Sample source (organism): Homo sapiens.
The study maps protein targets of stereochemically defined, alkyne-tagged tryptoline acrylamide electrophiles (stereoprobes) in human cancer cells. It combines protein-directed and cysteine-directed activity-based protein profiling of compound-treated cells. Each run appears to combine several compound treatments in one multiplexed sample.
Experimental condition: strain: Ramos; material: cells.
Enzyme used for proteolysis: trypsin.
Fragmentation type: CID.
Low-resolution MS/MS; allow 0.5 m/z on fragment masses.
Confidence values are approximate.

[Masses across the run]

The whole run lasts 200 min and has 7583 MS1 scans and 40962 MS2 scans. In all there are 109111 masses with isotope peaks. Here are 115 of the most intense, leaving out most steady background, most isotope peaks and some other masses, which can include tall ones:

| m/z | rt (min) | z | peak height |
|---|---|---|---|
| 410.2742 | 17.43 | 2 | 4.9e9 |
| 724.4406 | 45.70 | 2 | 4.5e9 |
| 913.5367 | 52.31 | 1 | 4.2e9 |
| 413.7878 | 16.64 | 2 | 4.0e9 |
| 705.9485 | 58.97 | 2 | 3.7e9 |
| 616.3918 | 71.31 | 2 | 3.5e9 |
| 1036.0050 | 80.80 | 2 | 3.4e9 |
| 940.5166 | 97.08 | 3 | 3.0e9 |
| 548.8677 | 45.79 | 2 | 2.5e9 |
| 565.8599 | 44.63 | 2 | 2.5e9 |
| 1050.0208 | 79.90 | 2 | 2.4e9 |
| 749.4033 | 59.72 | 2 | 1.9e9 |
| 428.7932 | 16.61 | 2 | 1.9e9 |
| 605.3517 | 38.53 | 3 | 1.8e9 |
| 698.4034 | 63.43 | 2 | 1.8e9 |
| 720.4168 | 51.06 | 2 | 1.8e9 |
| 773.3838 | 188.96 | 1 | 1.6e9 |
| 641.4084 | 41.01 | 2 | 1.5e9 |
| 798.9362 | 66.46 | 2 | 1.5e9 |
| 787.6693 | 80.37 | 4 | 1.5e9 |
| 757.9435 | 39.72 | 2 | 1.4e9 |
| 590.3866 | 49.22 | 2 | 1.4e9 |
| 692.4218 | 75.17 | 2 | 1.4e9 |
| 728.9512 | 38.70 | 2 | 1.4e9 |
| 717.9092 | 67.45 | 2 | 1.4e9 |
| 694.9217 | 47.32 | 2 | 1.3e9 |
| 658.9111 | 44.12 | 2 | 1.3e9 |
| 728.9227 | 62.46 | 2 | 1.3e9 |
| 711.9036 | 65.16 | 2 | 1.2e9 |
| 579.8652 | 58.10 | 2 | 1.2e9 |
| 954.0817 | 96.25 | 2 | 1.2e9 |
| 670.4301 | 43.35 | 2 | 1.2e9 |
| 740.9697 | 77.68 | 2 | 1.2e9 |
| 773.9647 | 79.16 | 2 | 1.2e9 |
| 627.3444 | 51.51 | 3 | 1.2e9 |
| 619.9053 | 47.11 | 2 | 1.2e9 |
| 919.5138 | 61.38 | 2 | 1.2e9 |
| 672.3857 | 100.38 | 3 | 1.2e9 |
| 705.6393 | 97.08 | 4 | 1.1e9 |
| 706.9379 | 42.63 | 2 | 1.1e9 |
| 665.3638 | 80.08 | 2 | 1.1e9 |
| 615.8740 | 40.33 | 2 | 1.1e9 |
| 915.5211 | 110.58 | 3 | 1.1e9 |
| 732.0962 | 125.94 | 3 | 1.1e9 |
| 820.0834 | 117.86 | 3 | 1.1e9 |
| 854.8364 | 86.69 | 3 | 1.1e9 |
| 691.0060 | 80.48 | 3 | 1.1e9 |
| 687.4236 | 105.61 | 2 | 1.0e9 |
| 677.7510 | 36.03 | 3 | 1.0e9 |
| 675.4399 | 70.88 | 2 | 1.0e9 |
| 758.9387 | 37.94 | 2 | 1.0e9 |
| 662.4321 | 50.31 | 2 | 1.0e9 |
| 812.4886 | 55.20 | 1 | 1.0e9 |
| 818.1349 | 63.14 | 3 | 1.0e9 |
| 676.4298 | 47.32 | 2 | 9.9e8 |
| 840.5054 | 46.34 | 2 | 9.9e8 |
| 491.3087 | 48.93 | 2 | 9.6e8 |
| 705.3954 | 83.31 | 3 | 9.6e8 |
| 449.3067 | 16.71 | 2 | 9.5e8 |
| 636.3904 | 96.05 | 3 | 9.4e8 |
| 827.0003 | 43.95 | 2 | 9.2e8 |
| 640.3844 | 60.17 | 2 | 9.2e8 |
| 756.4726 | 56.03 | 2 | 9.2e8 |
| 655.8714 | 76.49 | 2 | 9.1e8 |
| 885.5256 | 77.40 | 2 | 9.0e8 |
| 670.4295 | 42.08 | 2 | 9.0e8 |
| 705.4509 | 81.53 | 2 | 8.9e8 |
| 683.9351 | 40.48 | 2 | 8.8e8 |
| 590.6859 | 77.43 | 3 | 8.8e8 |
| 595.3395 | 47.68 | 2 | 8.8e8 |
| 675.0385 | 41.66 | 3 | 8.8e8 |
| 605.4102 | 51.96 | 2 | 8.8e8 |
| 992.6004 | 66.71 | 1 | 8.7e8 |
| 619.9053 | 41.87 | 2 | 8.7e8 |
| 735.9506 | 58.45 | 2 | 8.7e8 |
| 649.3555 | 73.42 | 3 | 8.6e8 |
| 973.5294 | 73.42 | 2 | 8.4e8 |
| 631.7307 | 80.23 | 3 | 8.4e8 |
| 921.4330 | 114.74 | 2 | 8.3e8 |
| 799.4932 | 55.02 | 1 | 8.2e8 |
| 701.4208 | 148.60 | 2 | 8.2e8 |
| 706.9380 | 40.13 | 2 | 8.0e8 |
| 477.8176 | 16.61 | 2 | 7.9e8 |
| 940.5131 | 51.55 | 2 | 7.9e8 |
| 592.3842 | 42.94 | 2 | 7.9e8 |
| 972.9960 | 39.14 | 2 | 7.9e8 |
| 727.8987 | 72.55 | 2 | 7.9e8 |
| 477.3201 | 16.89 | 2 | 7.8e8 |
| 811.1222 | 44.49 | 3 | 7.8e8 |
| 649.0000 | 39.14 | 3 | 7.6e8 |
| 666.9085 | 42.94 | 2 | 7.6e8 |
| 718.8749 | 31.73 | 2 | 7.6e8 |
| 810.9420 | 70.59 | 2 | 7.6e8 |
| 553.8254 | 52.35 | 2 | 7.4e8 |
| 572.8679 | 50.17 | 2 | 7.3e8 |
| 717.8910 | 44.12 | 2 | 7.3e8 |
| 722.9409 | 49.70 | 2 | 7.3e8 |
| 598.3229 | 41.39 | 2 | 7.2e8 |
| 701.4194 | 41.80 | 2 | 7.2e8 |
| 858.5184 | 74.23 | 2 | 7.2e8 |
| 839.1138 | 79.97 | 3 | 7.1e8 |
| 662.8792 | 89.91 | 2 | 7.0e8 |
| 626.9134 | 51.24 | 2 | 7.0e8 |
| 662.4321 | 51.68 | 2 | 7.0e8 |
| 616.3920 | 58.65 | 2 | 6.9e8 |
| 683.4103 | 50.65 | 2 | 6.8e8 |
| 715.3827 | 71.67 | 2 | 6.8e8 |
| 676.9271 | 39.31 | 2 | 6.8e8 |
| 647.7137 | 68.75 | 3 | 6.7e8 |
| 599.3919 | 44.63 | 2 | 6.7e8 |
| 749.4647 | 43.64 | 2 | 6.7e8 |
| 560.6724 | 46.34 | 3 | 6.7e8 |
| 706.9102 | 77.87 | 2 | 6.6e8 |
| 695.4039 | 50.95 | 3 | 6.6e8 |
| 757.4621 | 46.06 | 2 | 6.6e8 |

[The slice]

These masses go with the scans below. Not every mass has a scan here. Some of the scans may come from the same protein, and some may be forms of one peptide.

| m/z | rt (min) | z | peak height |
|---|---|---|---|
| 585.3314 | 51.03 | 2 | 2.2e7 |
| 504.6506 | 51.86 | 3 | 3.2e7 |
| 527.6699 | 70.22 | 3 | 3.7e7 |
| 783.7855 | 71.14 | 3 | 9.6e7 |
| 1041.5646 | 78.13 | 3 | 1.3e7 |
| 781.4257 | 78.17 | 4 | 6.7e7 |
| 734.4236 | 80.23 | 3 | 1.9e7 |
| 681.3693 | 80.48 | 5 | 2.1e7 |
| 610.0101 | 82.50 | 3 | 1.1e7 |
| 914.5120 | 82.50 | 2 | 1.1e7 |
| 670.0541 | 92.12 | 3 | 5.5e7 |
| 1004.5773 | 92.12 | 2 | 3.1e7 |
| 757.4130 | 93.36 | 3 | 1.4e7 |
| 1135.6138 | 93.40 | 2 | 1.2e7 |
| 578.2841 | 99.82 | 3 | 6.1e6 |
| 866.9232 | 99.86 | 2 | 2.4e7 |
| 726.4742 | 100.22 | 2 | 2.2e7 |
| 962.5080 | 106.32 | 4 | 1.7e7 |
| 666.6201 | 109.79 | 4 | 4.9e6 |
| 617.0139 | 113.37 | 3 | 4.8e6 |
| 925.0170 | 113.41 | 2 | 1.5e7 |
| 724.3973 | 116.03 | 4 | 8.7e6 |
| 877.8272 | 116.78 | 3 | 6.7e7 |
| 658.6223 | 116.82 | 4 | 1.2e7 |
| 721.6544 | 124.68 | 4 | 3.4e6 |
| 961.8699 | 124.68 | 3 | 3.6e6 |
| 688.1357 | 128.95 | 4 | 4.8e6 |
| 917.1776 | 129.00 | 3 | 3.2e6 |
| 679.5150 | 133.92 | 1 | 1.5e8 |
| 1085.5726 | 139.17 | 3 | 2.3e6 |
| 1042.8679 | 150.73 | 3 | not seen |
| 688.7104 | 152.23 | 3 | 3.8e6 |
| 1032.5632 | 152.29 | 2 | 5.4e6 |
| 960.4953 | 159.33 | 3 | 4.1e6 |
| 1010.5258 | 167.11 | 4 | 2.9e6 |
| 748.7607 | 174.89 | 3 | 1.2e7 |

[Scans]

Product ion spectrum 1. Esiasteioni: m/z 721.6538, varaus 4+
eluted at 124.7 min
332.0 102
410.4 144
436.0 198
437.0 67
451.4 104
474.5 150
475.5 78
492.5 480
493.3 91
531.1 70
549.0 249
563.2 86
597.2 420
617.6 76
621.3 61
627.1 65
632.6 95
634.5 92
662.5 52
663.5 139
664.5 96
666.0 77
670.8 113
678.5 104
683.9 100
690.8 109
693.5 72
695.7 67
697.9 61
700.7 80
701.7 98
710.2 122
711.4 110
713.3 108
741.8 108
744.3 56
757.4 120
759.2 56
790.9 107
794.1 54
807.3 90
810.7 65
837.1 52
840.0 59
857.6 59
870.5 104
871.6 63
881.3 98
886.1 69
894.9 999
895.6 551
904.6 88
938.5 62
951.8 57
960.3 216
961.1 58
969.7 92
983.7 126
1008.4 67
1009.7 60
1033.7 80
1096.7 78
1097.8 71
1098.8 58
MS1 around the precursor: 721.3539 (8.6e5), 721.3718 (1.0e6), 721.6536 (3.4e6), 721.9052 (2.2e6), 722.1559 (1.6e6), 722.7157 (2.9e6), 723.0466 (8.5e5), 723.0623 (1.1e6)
Best match: [+304.2071]-AYSMILLPAEEEATLGARPDK[+304.2071] (confidence 99%)
Peak assignments: y4²⁺ 410.4 | b5²⁺ 436.0 | y1 451.4 | y6²⁺ 474.5 | b6²⁺ 492.5 | b7²⁺ 549.0 | y15³⁺ 634.5 | y3 663.5 | b4 757.4 | y12²⁺ 810.7 | b5 870.5 | b5 13C 871.6 | y14²⁺ 894.9 | b6 983.7 | b7 1096.7

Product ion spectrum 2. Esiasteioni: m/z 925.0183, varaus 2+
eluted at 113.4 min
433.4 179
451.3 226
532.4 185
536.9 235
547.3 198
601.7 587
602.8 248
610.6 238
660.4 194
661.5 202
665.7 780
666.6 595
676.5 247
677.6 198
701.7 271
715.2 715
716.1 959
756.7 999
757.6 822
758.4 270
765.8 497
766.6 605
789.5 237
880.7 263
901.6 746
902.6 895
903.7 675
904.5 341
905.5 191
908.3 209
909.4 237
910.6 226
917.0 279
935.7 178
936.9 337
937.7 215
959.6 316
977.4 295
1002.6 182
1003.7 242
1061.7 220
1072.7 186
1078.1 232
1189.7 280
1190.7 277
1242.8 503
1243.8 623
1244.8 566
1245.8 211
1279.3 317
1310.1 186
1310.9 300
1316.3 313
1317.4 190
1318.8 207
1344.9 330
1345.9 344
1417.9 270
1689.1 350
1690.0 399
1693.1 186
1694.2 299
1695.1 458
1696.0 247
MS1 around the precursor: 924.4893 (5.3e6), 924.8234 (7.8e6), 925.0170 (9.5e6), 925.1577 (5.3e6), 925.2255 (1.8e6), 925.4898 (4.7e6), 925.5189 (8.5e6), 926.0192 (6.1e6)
Best match: [+304.2071]-QNIENVSVEMLLR (confidence 90%)
Peak assignments: b1 433.4 | y4 532.4 | b2 547.3 | b3 660.4 | y5 661.5 | b4 789.5 | b6 1002.6 | y10 1189.7

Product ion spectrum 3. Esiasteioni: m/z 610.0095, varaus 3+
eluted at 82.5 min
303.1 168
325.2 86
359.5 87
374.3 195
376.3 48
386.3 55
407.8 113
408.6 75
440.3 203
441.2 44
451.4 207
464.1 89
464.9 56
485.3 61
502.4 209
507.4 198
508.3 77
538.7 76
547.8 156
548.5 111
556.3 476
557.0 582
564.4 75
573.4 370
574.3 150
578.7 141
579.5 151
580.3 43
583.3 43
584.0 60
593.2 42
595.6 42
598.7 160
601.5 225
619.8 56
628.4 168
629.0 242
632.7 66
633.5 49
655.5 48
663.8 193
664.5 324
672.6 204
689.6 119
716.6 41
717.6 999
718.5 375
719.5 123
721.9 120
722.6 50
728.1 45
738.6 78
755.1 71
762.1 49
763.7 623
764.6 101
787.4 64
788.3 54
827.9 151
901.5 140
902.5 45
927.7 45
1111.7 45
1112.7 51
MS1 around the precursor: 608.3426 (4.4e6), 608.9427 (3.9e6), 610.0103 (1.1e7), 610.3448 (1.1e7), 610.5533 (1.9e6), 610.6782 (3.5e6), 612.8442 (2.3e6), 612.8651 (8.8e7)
Best match: [+304.2071]-AMPLPLNDVAQAQR (confidence 99%)
Peak assignments: b4²⁺ 359.5 | y3 374.3 | b1 376.3 | b5²⁺ 407.8 | y8²⁺ 451.4 | y4-NH3 485.3 | y4 502.4 | b2 507.4 | b2 13C 508.3 | y10²⁺ 556.3 | y5 573.4 | y5 13C 574.3 | b9²⁺ 628.4 | y6 672.6 | b4 717.6 | b4 13C 718.5 | b11²⁺ 728.1 | b12²⁺ 763.7 | y7 787.4 | b13²⁺ 827.9 | y8 901.5 | y8 13C 902.5 | b6 927.7 | y10 1111.7

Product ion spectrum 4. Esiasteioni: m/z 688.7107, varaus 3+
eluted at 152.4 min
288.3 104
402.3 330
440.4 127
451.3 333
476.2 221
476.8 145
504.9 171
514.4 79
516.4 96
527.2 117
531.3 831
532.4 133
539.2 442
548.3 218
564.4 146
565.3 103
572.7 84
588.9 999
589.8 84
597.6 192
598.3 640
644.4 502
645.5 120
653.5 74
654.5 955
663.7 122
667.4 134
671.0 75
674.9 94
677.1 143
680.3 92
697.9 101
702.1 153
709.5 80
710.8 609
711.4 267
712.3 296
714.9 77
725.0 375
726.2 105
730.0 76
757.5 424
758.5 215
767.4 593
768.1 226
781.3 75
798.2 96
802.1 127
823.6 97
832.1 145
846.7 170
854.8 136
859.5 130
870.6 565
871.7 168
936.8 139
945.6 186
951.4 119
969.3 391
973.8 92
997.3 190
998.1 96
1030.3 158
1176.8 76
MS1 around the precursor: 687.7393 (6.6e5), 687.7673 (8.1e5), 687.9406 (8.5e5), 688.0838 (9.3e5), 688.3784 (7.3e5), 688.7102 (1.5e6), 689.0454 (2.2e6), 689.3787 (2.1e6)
Best match: [+304.2071]-AC[+47.9847]ANPAAGSVILLENLR (confidence 85%)
Peak assignments: y2 288.3 | y3 402.3 | b8²⁺ 504.9 | y4-NH3 514.4 | b2 527.2 | y4 531.3 | y4 13C 532.4 | b9-H2O²⁺ 539.2 | b9²⁺ or y10-H2O²⁺ 548.3 | b10-H2O²⁺ 588.9 | b3 598.3 | y5 644.4 | y5 13C 645.5 | b11²⁺ 654.5 | y13²⁺ 677.1 | b12²⁺ 710.8 | b4 712.3 | y6 757.5 | y6 13C 758.5 | b13²⁺ 767.4 | b14²⁺ 832.1 | y7 870.6 | y7 13C 871.7 | b16²⁺ 945.6 | b7 951.4

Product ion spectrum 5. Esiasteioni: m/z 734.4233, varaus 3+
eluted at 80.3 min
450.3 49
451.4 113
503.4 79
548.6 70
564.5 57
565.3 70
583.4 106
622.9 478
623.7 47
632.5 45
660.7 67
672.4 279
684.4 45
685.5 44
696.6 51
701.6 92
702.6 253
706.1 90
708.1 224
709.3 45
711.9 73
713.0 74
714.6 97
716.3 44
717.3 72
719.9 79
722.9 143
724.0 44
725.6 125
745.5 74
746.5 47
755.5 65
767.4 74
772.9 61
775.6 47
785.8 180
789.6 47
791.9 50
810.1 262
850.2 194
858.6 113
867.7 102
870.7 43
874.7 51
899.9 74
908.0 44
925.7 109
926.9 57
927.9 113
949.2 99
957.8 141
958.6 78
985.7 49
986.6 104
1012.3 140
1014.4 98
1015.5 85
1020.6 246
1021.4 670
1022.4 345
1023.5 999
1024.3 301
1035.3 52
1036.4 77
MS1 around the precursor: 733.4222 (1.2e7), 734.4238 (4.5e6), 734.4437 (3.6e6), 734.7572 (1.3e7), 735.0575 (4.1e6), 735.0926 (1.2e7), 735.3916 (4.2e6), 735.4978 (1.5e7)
Best match: [+304.2071]-YDK[+304.2071]NDVILEVTAGR (confidence 99%)
Peak assignments: y5 503.4 | b2 583.4 | b5²⁺ 622.9 | y6 632.5 | b6²⁺ 672.4 | y7 745.5 | b8²⁺ 785.8 | y12²⁺ 810.1 | b9²⁺ 850.2 | y8 858.6 | y13²⁺ 867.7 | y9 957.8 | y9 13C 958.6 | b12²⁺ 985.7 | b13²⁺ 1014.4

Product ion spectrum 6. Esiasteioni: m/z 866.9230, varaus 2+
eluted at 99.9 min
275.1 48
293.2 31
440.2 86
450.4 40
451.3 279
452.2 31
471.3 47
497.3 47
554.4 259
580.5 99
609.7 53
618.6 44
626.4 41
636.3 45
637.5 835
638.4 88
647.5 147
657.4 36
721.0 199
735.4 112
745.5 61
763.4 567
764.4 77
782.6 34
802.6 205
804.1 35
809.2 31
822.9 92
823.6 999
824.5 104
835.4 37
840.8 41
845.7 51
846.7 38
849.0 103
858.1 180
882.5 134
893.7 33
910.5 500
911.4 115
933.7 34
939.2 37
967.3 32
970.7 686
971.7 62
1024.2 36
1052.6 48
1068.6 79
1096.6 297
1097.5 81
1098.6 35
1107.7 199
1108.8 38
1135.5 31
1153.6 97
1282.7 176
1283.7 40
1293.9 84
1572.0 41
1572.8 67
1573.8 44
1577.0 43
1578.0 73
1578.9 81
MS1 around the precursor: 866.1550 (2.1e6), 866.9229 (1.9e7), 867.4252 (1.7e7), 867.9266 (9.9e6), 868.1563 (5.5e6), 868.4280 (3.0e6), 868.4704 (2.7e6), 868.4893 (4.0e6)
Best match: [+42.0106]-SYFGEHFWGEK[+304.2071] (confidence 99%)
Peak assignments: b2-H2O 275.1 | b2 293.2 | b3 440.2 | y1 451.3 | y1 13C 452.2 | b4 497.3 | y6²⁺ 554.4 | y2 580.5 | b5 626.4 | y3 637.5 | y3 13C 638.4 | y8²⁺ 647.5 | y9²⁺ 721.0 | a6 735.4 | b6-H2O 745.5 | b6 763.4 | b6 13C 764.4 | y10²⁺ 802.6 | y4 823.6 | y4 13C 824.5 | parent-H2O²⁺ 858.1 | a7 882.5 | b7 910.5 | b7 13C 911.4 | y5 970.7 | y5 13C 971.7 | a8 1068.6 | b8 1096.6 | b8 13C 1097.5 | y6 1107.7 | y6 13C 1108.8 | b9-H2O 1135.5 | b9 1153.6 | b10 1282.7 | b10 13C 1283.7 | y8 1293.9

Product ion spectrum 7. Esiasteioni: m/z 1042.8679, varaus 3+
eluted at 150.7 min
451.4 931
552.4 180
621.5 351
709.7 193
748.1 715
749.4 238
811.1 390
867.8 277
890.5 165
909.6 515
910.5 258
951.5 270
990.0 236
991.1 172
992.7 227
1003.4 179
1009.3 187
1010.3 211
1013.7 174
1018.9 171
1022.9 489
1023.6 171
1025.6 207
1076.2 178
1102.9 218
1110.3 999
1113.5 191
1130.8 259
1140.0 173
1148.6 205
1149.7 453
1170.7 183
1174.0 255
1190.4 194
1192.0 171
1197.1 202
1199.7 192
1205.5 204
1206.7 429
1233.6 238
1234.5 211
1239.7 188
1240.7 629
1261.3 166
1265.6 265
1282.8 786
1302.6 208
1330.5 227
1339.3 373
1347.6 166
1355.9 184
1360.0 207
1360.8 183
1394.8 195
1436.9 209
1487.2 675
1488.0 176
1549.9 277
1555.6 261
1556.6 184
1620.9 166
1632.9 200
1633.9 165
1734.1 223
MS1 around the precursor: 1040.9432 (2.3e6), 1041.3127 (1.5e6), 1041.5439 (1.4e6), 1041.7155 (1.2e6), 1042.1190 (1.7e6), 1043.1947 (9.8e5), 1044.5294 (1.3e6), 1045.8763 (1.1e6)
Best match: [+304.2071]-ILTAERDYLDLTASNNFFVDDYAR (confidence 90%)
Peak assignments: b7²⁺ 552.4 | y12²⁺ 709.7 | b10²⁺ 748.1 | b13²⁺ 890.5 | b20²⁺ 1302.6 | y11-NH3 1330.5 | y11 1347.6 | b21²⁺ 1360.0 | y14 1632.9 | y14 13C 1633.9

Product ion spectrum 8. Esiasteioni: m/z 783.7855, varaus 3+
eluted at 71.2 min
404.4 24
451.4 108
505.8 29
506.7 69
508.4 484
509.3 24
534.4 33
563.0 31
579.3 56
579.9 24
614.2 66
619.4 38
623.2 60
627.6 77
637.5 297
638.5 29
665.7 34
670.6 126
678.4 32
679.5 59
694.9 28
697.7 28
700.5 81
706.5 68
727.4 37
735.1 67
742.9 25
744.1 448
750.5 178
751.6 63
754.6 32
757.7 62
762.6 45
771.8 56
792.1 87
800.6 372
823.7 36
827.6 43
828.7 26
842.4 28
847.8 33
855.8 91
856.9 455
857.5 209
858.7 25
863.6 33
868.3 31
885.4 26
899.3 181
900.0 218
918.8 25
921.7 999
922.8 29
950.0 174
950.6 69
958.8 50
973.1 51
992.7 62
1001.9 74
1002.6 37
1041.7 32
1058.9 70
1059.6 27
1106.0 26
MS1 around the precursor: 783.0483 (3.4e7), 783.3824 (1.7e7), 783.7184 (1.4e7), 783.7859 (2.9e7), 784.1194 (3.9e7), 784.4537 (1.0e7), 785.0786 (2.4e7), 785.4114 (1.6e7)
Best match: [+304.2071]-VSHVSTGGGASLELLEGK[+304.2071] (confidence 99%)
Peak assignments: b1 404.4 | y1 451.4 | y2 508.4 | y2 13C 509.3 | y3 637.5 | y3 13C 638.5 | b12-H2O²⁺ 670.6 | b4 727.4 | b13²⁺ 744.1 | y4 750.5 | y4 13C 751.6 | b14²⁺ 800.6 | b15²⁺ 856.9 | y5 863.6 | b16²⁺ 921.7 | b17²⁺ 950.0 | y6 992.7

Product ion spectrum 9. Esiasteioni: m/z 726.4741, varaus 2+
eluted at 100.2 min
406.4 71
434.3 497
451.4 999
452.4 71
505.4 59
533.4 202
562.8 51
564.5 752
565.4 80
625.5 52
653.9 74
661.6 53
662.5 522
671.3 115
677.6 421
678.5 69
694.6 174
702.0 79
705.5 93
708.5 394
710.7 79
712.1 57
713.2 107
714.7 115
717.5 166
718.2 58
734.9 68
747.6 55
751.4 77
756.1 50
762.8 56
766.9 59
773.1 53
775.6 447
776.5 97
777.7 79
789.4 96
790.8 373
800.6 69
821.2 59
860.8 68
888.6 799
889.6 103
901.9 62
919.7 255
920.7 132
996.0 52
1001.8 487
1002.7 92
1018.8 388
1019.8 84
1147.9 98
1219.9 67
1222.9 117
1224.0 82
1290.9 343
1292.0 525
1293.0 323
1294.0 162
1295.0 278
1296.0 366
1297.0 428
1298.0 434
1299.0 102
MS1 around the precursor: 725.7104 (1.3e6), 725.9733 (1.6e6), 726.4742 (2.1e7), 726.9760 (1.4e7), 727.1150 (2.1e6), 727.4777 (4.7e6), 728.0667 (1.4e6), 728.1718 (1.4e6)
Best match: [+304.2071]-EVELLLK[+304.2071] (confidence 99%)
Peak assignments: a1 406.4 | b1 434.3 | y1 451.4 | y1 13C 452.4 | a2 505.4 | b2 533.4 | y2 564.5 | y2 13C 565.4 | b3 662.5 | y3 677.6 | y3 13C 678.5 | parent-H2O²⁺ 717.5 | a4 747.6 | b4 775.6 | b4 13C 776.5 | y4 790.8 | b5 888.6 | b5 13C 889.6 | y5-H2O 901.9 | y5 919.7 | y5 13C 920.7 | b6 1001.8 | b6 13C 1002.7 | y6 1018.8 | y6 13C 1019.8

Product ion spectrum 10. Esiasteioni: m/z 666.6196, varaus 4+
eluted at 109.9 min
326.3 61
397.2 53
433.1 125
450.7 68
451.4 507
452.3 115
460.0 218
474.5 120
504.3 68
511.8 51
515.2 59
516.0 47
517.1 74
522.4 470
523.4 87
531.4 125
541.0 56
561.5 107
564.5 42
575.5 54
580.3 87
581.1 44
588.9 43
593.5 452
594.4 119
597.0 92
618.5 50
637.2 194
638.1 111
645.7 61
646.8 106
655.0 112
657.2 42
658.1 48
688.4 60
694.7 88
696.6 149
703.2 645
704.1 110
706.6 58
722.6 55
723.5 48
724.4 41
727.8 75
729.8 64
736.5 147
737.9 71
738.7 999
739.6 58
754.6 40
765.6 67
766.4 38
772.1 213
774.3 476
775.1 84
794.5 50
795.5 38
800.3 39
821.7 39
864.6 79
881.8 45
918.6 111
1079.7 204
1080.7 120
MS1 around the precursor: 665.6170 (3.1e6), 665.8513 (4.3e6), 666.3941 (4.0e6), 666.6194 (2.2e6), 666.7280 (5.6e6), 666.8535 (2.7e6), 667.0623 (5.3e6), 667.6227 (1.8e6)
Best match: NHTSALGLLDVAQALEQNHSLK[+304.2071] (confidence 99%)
Peak assignments: y1 451.4 | y1 13C 452.3 | b11²⁺ 561.5 | y2 564.5 | b12²⁺ 597.0 | y8²⁺ 637.2 | b14²⁺ 696.6 | b21³⁺ 738.7 | y11²⁺ 772.1 | b8 794.5 | y12²⁺ 821.7

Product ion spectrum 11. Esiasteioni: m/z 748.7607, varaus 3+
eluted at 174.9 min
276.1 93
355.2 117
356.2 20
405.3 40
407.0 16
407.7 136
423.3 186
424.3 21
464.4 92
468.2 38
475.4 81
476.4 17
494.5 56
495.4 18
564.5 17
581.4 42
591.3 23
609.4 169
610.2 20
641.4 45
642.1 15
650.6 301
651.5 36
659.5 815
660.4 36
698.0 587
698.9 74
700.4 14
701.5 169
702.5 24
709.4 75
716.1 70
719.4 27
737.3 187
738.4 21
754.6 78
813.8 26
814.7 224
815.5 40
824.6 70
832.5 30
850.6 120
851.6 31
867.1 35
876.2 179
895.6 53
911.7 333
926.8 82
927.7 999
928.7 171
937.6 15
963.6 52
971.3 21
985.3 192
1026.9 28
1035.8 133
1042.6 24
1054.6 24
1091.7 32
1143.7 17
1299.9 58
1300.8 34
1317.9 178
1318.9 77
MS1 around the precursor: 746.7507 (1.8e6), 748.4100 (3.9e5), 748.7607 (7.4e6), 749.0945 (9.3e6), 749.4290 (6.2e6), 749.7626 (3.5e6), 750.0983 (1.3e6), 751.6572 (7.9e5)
Best match: [+304.2071]-GLPELLPEQLLQDAFTR (confidence 99%)
Peak assignments: y2 276.1 | y3-H2O 405.3 | y3 423.3 | y3 13C 424.3 | b6²⁺ 464.4 | b2 475.4 | b2 13C 476.4 | y4 494.5 | y4 13C 495.4 | y5-H2O 591.3 | y5 609.4 | y5 13C 610.2 | b9²⁺ 641.4 | y11-H2O²⁺ 650.6 | y11²⁺ 659.5 | b10²⁺ 698.0 | b4 701.5 | b4 13C 702.5 | y12²⁺ 716.1 | y6-H2O 719.4 | y6 737.3 | y6 13C 738.4 | b11²⁺ 754.6 | b5 814.7 | b5 13C 815.5 | y7-H2O 832.5 | y7 850.6 | y7 13C 851.6 | b13-H2O²⁺ 867.1 | b13²⁺ 876.2 | b14²⁺ 911.7 | b6 927.7 | b6 13C 928.7 | y8 963.6 | b15²⁺ 985.3 | b16²⁺ 1035.8 | y9 1091.7 | y11 1317.9 | y11 13C 1318.9

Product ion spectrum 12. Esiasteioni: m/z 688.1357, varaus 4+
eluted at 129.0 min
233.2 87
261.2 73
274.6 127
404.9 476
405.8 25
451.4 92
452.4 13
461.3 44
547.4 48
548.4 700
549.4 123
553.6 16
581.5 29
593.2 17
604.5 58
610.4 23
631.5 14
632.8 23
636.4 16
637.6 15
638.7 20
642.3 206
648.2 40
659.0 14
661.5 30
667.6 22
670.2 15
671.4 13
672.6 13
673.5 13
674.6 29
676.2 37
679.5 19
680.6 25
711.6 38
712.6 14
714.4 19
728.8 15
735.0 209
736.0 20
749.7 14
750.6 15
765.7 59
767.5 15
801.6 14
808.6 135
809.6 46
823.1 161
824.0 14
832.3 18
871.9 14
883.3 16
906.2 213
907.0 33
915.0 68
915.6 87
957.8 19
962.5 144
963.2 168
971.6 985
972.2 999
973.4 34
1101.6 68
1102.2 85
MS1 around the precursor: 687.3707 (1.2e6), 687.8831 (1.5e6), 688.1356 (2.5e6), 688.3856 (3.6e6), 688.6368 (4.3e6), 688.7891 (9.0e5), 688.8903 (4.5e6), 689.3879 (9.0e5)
Best match: [+304.2071]-ALLADIEAHYQDPSLPYPK[+304.2071] (confidence 99%)
Peak assignments: y2²⁺ 274.6 | y4²⁺ 404.9 | y1 451.4 | y1 13C 452.4 | y2 548.4 | y2 13C 549.4 | y3 711.6 | y3 13C 712.6 | b11²⁺ 765.7 | y4 808.6 | y4 13C 809.6 | b12²⁺ 823.1 | b14-H2O²⁺ 906.2 | b14²⁺ 915.0 | b15-H2O²⁺ 962.5 | b15²⁺ 971.6

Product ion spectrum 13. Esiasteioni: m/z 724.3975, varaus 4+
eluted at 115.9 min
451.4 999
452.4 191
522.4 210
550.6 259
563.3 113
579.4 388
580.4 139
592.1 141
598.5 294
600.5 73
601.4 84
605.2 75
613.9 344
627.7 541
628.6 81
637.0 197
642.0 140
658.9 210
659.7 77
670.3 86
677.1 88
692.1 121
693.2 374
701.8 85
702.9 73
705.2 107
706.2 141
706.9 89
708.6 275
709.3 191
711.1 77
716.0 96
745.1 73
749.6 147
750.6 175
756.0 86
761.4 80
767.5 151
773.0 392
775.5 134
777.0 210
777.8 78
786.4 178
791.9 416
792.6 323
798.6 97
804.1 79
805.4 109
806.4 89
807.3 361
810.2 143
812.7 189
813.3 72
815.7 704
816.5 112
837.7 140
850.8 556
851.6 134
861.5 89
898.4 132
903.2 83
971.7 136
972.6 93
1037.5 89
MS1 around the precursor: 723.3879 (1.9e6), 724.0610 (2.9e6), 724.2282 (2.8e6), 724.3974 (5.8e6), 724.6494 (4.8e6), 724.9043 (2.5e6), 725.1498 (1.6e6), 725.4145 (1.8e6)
Best match: [+304.2071]-ALATNPNLTALDISGNAMGDAGAK[+304.2071] (confidence 90%)
Peak assignments: y1 451.4 | y1 13C 452.4 | y2 522.4 | y3 579.4 | y3 13C 580.4 | y10²⁺ 598.5 | b12²⁺ 750.6 | y13²⁺ 756.0 | b5 775.5 | y6-NH3 805.4 | b13²⁺ 807.3 | y14²⁺ 812.7 | b14²⁺ 850.8 | y16²⁺ 898.4 | b17²⁺ 971.7

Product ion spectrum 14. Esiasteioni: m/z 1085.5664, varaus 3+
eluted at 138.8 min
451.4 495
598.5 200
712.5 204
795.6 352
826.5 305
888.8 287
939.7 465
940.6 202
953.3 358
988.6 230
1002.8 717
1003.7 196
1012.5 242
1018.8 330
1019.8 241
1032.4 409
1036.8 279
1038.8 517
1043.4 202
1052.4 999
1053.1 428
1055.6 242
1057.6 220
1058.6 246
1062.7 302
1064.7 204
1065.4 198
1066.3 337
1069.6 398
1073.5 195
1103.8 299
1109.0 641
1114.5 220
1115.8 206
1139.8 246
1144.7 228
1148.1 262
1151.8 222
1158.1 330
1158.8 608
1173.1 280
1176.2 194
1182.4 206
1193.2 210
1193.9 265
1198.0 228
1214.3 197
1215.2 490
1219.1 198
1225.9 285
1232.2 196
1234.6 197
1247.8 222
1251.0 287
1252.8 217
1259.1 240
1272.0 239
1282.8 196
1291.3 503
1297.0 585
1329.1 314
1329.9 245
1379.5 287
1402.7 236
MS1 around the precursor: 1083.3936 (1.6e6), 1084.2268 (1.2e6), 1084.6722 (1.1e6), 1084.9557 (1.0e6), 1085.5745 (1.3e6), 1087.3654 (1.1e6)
Best match: no reliable match

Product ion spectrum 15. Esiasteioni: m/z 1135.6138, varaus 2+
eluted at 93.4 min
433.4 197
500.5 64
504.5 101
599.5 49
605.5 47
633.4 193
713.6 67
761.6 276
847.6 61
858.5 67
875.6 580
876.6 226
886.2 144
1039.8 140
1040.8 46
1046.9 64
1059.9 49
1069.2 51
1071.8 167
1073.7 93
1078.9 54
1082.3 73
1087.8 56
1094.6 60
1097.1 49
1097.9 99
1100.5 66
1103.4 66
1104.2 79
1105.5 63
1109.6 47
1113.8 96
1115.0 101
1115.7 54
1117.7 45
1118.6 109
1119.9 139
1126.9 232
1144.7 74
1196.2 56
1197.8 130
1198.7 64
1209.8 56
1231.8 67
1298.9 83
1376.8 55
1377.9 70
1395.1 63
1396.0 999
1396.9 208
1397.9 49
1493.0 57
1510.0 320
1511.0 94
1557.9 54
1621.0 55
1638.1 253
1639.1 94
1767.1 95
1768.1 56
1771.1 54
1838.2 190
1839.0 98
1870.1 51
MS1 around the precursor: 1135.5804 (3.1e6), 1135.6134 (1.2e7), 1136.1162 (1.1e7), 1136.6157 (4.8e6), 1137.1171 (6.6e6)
Best match: [+304.2071]-QAEQNPTASYYNVVLLR (confidence 99%)
Peak assignments: b1 433.4 | y4 500.5 | b2 504.5 | a3 605.5 | b3 633.4 | y6 713.6 | b4 761.6 | a5 847.6 | b5 875.6 | y8 1039.8 | y8 13C 1040.8 | b7 1073.7 | b8 1144.7 | y10 1197.8 | y10 13C 1198.7 | b9 1231.8 | y11 1298.9 | b10-H2O 1376.8 | y12 1396.0 | y12 13C 1396.9 | y13-NH3 1493.0 | y13 1510.0 | y13 13C 1511.0 | b11 1557.9 | y14-NH3 1621.0 | y14 1638.1 | y14 13C 1639.1 | y15 1767.1 | y15 13C 1768.1 | b13 1771.1 | y16 1838.2 | y16 13C 1839.0 | b14 1870.1

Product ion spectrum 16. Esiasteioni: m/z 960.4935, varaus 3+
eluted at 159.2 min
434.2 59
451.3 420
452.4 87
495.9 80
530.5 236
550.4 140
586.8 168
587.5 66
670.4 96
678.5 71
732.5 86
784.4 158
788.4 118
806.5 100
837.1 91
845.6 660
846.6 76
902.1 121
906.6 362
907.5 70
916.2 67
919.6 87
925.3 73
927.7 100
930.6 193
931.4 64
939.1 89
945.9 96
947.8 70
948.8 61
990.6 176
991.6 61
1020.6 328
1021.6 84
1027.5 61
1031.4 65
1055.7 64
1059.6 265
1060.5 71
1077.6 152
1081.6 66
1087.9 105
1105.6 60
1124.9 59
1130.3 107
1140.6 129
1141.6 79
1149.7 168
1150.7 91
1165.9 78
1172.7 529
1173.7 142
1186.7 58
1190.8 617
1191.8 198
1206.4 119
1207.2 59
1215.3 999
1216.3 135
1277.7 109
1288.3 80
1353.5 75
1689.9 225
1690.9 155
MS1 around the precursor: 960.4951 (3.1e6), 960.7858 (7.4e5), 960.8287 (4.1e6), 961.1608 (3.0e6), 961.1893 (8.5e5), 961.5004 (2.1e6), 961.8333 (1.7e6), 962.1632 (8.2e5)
Best match: [+304.2071]-EVADSLASLPEWQENPMQVYLR (confidence 99%)
Peak assignments: y3 451.3 | y3 13C 452.4 | b7²⁺ 495.9 | y4 550.4 | y5 678.5 | y11²⁺ 732.5 | b5 806.5 | y13²⁺ 845.6 | y14²⁺ 902.1 | y7 906.6 | y7 13C 907.5 | b6 919.6 | b14²⁺ 930.6 | y15²⁺ 945.9 | b7 990.6 | b7 13C 991.6 | y8 1020.6 | y8 13C 1021.6 | b8-H2O 1059.6 | b8-H2O 13C 1060.5 | b8 1077.6 | y9 1149.7 | y9 13C 1150.7 | b9-H2O 1172.7 | b9-H2O 13C 1173.7 | b9 1190.8 | b9 13C 1191.8 | b19-H2O²⁺ 1206.4 | b19²⁺ 1215.3 | y10 1277.7 | b21²⁺ 1353.5 | y13 1689.9 | y13 13C 1690.9

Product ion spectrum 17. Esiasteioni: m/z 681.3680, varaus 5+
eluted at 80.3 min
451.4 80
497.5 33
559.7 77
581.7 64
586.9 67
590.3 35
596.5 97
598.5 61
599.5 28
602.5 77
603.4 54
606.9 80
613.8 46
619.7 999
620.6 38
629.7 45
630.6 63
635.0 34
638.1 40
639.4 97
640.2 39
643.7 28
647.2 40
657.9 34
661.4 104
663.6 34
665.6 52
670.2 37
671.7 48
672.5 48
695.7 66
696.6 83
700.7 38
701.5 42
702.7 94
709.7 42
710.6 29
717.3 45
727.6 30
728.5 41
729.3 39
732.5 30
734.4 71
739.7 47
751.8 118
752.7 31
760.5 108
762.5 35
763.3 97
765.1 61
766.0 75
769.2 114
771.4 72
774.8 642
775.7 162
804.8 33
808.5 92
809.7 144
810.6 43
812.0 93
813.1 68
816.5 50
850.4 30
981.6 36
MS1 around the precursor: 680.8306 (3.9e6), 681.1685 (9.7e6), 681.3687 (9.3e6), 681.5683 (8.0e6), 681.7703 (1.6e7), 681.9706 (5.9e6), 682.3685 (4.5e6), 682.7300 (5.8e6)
Best match: [+304.2071]-ALLGSYAHSVEDTHVQIGQVHEEFK[+304.2071] (confidence 99%)
Peak assignments: y1 451.4 | y2 598.5 | y2 13C 599.5 | b3 602.5 | y13³⁺ 619.7 | y8²⁺ 639.4 | y3 727.6 | b12²⁺ 774.8 | y18³⁺ 808.5 | y11²⁺ 809.7

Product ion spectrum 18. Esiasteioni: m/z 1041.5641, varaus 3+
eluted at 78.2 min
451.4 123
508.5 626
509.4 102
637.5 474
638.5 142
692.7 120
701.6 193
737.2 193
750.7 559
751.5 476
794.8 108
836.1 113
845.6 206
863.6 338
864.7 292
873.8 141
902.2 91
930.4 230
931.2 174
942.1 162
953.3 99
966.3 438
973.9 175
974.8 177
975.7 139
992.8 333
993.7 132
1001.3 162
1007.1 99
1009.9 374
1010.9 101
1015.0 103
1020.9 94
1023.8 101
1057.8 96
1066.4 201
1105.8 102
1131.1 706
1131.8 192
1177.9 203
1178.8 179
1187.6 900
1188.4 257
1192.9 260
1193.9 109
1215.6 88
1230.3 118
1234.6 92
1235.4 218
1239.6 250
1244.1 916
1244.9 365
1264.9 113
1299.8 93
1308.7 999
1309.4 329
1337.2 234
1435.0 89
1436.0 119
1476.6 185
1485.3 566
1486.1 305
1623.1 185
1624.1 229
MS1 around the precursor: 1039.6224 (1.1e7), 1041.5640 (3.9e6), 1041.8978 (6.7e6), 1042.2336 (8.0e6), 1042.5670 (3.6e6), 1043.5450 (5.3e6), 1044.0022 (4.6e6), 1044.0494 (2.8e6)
Compared with scan 8, the neutral mass is about 773.34 Da heavier. Recurring here: that scan's y1, y2, y3, y4, y5 and y6. Moved by the same mass, divided by the ion's charge: that scan's b14²⁺ to 1187.6 (b20²⁺ here).
Best match: WNTEDK[+304.2071]VSHVSTGGGASLELLEGK[+304.2071] (confidence 99%)
Peak assignments: y1 451.4 | y2 508.5 | y2 13C 509.4 | y3 637.5 | y3 13C 638.5 | b9²⁺ 701.6 | y4 750.7 | b11²⁺ 794.8 | b12-H2O²⁺ 836.1 | y5 863.6 | b13²⁺ 873.8 | b14²⁺ 902.2 | y16²⁺ 930.4 | b16²⁺ 966.3 | y17²⁺ 973.9 | y6 992.8 | y6 13C 993.7 | b17²⁺ 1009.9 | b18²⁺ 1066.4 | y7 1105.8 | b20²⁺ 1187.6 | y8 1192.9 | y8 13C 1193.9 | y19²⁺ 1239.6 | b21²⁺ 1244.1 | b8 1264.9 | b23²⁺ 1337.2 | y12 1435.0 | y14 1623.1 | y14 13C 1624.1

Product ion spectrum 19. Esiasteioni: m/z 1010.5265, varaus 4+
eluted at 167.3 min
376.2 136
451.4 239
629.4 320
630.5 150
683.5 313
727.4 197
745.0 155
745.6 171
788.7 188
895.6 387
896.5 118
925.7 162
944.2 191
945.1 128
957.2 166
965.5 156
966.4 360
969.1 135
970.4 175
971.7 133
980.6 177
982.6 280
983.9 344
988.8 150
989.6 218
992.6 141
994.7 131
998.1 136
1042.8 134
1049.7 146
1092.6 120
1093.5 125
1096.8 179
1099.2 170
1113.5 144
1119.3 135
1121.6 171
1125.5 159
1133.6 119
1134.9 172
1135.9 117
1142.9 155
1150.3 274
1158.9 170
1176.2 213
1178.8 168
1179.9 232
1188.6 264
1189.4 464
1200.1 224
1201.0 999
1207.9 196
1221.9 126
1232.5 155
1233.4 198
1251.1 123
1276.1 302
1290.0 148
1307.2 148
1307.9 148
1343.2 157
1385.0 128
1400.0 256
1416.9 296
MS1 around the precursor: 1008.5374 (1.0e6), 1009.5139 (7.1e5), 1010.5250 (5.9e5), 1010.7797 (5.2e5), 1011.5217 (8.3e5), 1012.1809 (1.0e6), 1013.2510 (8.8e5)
Best match: [+304.2071]-APPLPDSPQPLASSPGPWGLEALAGGDLM[+15.9949]PAPADPTAR at M+1 (confidence 85%)
Peak assignments: b1 376.2 | b4 683.5 | y7 727.4 | b6 or y9 895.6 | b7 982.6 | y24²⁺ 1188.6 | b9 1207.9 | y26²⁺ 1276.1 | b26²⁺ 1385.0

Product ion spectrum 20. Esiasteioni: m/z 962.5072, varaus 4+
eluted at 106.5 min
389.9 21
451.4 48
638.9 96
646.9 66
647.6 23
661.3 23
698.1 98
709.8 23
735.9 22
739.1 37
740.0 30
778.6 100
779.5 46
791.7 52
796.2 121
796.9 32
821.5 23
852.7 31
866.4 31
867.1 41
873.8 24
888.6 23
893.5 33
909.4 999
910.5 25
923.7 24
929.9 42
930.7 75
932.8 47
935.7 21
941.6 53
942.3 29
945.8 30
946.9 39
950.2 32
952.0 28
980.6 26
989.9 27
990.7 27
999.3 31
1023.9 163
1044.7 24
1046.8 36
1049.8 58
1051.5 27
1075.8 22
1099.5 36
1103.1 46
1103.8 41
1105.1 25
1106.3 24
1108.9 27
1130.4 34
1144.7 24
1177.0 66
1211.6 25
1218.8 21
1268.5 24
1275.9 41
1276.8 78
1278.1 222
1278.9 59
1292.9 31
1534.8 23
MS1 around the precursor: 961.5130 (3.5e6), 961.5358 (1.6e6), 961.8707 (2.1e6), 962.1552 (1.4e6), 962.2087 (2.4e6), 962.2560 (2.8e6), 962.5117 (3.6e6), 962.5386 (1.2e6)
Best match: [+304.2071]-LVHTTAIEHFQPNADLLFSDPSQSDPETK[+304.2071] at M+1 (confidence 90%)
Peak assignments: y1 451.4 | b16³⁺ 698.1 | y4 778.6 | y4 13C 779.5 | y5 893.5 | b6-H2O 909.4 | b6-H2O 13C 910.5 | b14²⁺ 932.8 | y6 980.6 | b25³⁺ 1023.9 | b17²⁺ 1103.1 | b20²⁺ 1278.1 | y9 1292.9 | b25²⁺ 1534.8

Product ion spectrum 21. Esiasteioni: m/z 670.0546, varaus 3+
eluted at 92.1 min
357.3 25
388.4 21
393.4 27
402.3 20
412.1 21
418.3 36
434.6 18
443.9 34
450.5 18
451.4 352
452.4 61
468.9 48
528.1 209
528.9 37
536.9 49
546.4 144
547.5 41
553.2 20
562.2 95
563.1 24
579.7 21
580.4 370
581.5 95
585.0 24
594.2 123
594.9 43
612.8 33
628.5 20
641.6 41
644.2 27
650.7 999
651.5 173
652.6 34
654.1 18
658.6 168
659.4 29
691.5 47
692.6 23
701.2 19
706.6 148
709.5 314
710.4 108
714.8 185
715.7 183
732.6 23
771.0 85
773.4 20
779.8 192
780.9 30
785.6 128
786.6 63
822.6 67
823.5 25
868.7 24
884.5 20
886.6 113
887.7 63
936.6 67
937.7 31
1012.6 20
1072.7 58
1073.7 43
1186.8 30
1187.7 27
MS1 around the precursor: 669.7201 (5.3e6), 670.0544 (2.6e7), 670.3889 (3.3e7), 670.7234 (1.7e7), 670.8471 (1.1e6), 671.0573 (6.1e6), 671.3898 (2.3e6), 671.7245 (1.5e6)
Best match: [+304.2071]-LQPAATWNLEEK[+304.2071] (confidence 99%)
Peak assignments: b1 418.3 | b6²⁺ 443.9 | y1 451.4 | y1 13C 452.4 | y5²⁺ 468.9 | b7-H2O²⁺ 528.1 | b7²⁺ 536.9 | b2 546.4 | b2 13C 547.5 | y6²⁺ 562.2 | y2 580.4 | y2 13C 581.5 | b8²⁺ 594.2 | b9²⁺ 650.7 | y3-H2O 691.5 | y3-H2O 13C 692.6 | y3 709.5 | y3 13C 710.4 | b10²⁺ 714.8 | b11²⁺ 779.8 | b5 785.6 | b5 13C 786.6 | y4 822.6 | y4 13C 823.5 | b6 886.6 | b6 13C 887.7 | y5 936.6 | y5 13C 937.7 | b7 1072.7 | b7 13C 1073.7 | b8 1186.8 | b8 13C 1187.7

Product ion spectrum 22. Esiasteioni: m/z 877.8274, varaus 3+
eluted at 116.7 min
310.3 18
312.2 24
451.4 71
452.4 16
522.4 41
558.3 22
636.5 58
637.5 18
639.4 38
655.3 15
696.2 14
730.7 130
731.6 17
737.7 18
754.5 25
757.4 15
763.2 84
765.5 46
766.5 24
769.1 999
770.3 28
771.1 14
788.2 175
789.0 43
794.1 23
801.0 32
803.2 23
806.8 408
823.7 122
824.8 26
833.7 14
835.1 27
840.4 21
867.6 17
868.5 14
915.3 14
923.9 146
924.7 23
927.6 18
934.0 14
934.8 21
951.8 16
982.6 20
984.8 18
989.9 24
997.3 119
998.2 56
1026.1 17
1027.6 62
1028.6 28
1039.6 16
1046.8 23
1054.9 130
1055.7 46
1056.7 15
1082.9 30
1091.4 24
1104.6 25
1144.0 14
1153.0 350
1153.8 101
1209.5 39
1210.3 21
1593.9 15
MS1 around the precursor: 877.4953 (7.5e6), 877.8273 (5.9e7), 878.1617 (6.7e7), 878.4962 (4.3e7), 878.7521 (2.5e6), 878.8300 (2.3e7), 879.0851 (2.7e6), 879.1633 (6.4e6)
Best match: ITLPVDFVTADK[+304.2071]FDENAK[+304.2071] (confidence 99%)
Peak assignments: y1 451.4 | y1 13C 452.4 | y2 522.4 | y3 636.5 | y3 13C 637.5 | b6 639.4 | y7²⁺ or y14-H2O³⁺ 730.7 | y15-NH3³⁺ or y15-H2O³⁺ 763.2 | y4 765.5 | y4 13C 766.5 | y15³⁺ 769.1 | y8²⁺ 788.2 | b12-H2O²⁺ 794.1 | b12²⁺ 803.2 | y16³⁺ 806.8 | y9²⁺ 823.7 | y11²⁺ 923.9 | y12²⁺ 997.3 | y6 1027.6 | y6 13C 1028.6 | y13²⁺ 1054.9 | b17²⁺ 1091.4 | y15²⁺ 1153.0

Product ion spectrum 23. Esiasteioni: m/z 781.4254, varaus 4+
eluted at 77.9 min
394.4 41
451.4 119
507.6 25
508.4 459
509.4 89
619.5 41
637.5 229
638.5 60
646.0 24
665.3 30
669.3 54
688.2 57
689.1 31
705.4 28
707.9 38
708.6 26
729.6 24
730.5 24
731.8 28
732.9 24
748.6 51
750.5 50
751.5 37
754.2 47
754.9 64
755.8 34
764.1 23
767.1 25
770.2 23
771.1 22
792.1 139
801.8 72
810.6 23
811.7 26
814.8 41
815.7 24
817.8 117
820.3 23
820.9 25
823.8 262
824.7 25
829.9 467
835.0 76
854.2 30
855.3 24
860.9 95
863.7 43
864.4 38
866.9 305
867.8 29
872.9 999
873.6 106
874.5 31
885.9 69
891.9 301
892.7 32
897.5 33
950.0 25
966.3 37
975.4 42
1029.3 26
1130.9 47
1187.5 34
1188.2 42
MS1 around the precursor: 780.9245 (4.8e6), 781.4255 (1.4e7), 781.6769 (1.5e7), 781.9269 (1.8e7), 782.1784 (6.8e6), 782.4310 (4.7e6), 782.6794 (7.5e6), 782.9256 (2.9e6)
The same neutral mass as scan 18, in a different charge state and at about the same time. Shared peaks include that scan's y1, y2, y3, y4 and y5.
Best match: WNTEDK[+304.2071]VSHVSTGGGASLELLEGK[+304.2071] (confidence 90%)
Peak assignments: y1 451.4 | y2 508.4 | y2 13C 509.4 | y3-H2O 619.5 | y3 637.5 | y3 13C 638.5 | y4 750.5 | b20³⁺ 792.1 | b21-H2O³⁺ or b21-NH3³⁺ 823.8 | b21³⁺ 829.9 | y5 863.7 | b22³⁺ 872.9 | b23³⁺ 891.9

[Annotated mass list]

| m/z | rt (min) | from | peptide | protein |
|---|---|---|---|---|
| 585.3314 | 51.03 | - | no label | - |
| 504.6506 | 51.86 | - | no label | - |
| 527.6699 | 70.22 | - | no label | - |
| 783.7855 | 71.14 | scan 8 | [+304.2071]-VSHVSTGGGASLELLEGK[+304.2071] | PGK1 (or a close relative) |
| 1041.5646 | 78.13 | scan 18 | WNTEDK[+304.2071]VSHVSTGGGASLELLEGK[+304.2071] | PGK1 (or a close relative) |
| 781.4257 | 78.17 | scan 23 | WNTEDK[+304.2071]VSHVSTGGGASLELLEGK[+304.2071] | PGK1 (or a close relative) |
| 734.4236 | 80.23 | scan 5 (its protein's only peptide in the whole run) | [+304.2071]-YDK[+304.2071]NDVILEVTAGR | MTRF1 (rests on one peptide) |
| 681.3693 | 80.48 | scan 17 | [+304.2071]-ALLGSYAHSVEDTHVQIGQVHEEFK[+304.2071] | FCHO1 |
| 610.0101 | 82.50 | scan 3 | [+304.2071]-AMPLPLNDVAQAQR | CARMIL2 |
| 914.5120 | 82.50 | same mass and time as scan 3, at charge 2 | [+304.2071]-AMPLPLNDVAQAQR | CARMIL2 |
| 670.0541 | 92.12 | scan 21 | [+304.2071]-LQPAATWNLEEK[+304.2071] | FCHO1 |
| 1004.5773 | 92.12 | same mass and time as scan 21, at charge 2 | [+304.2071]-LQPAATWNLEEK[+304.2071] | FCHO1 |
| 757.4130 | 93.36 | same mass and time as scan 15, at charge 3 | [+304.2071]-QAEQNPTASYYNVVLLR | FCHO1 |
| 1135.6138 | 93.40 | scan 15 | [+304.2071]-QAEQNPTASYYNVVLLR | FCHO1 |
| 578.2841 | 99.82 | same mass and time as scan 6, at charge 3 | [+42.0106]-SYFGEHFWGEK[+304.2071] | FCHO1 |
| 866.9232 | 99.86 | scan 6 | [+42.0106]-SYFGEHFWGEK[+304.2071] | FCHO1 |
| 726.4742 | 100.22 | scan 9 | [+304.2071]-EVELLLK[+304.2071] | CARMIL2 |
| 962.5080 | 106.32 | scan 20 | [+304.2071]-LVHTTAIEHFQPNADLLFSDPSQSDPETK[+304.2071] at M+1 | FCHO1 |
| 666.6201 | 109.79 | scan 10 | NHTSALGLLDVAQALEQNHSLK[+304.2071] | CARMIL2 |
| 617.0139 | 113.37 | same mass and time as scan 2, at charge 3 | [+304.2071]-QNIENVSVEMLLR | FCHO1 |
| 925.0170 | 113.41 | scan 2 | [+304.2071]-QNIENVSVEMLLR | FCHO1 |
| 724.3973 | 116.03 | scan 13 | [+304.2071]-ALATNPNLTALDISGNAMGDAGAK[+304.2071] | CARMIL2 |
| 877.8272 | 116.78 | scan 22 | ITLPVDFVTADK[+304.2071]FDENAK[+304.2071] | PGK1 |
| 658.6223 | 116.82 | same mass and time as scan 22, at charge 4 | ITLPVDFVTADK[+304.2071]FDENAK[+304.2071] | PGK1 |
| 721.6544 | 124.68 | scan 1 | [+304.2071]-AYSMILLPAEEEATLGARPDK[+304.2071] | CARMIL2 |
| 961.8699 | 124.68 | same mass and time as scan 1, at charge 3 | [+304.2071]-AYSMILLPAEEEATLGARPDK[+304.2071] | CARMIL2 |
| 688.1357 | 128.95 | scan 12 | [+304.2071]-ALLADIEAHYQDPSLPYPK[+304.2071] | WASHC5 |
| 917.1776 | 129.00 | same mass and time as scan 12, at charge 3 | [+304.2071]-ALLADIEAHYQDPSLPYPK[+304.2071] | WASHC5 |
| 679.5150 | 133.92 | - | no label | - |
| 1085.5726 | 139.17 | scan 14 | no label | - |
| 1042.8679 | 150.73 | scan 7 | [+304.2071]-ILTAERDYLDLTASNNFFVDDYAR | UGGT1 |
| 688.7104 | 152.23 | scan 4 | [+304.2071]-AC[+47.9847]ANPAAGSVILLENLR | PGK1 |
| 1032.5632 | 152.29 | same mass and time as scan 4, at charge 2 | [+304.2071]-AC[+47.9847]ANPAAGSVILLENLR | PGK1 |
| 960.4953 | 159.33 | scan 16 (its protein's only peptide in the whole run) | [+304.2071]-EVADSLASLPEWQENPMQVYLR | TCAF2 (rests on one peptide) |
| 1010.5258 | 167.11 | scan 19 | [+304.2071]-APPLPDSPQPLASSPGPWGLEALAGGDLM[+15.9949]PAPADPTAR at M+1 | FCHO1 |
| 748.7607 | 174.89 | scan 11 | [+304.2071]-GLPELLPEQLLQDAFTR | CARMIL2 |

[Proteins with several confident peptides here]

- Scans 1, 3, 9, 10, 11 and 13: 6 peptides of Capping protein, Arp2/3 and myosin-I linker protein 2 (CARMIL2, Q6F5E8). These scans cover residues 24-30, 604-627, 647-682, 845-861 and 1174-1194 of its 1435 residues.
- Scans 2, 6, 15, 17, 19, 20 and 21: 7 peptides of F-BAR domain only protein 1 (FCHO1, O14526). These scans cover residues 2-12, 213-250, 517-554, 680-708, 724-740 and 803-814 of its 889 residues.
- Scans 4, 8, 18, 22 and 23: 4 peptides of Phosphoglycerate kinase 1 (PGK1, P00558). These scans cover residues 107-123, 280-297 and 383-406 of its 417 residues. 2 of the peptides could also come from a close relative.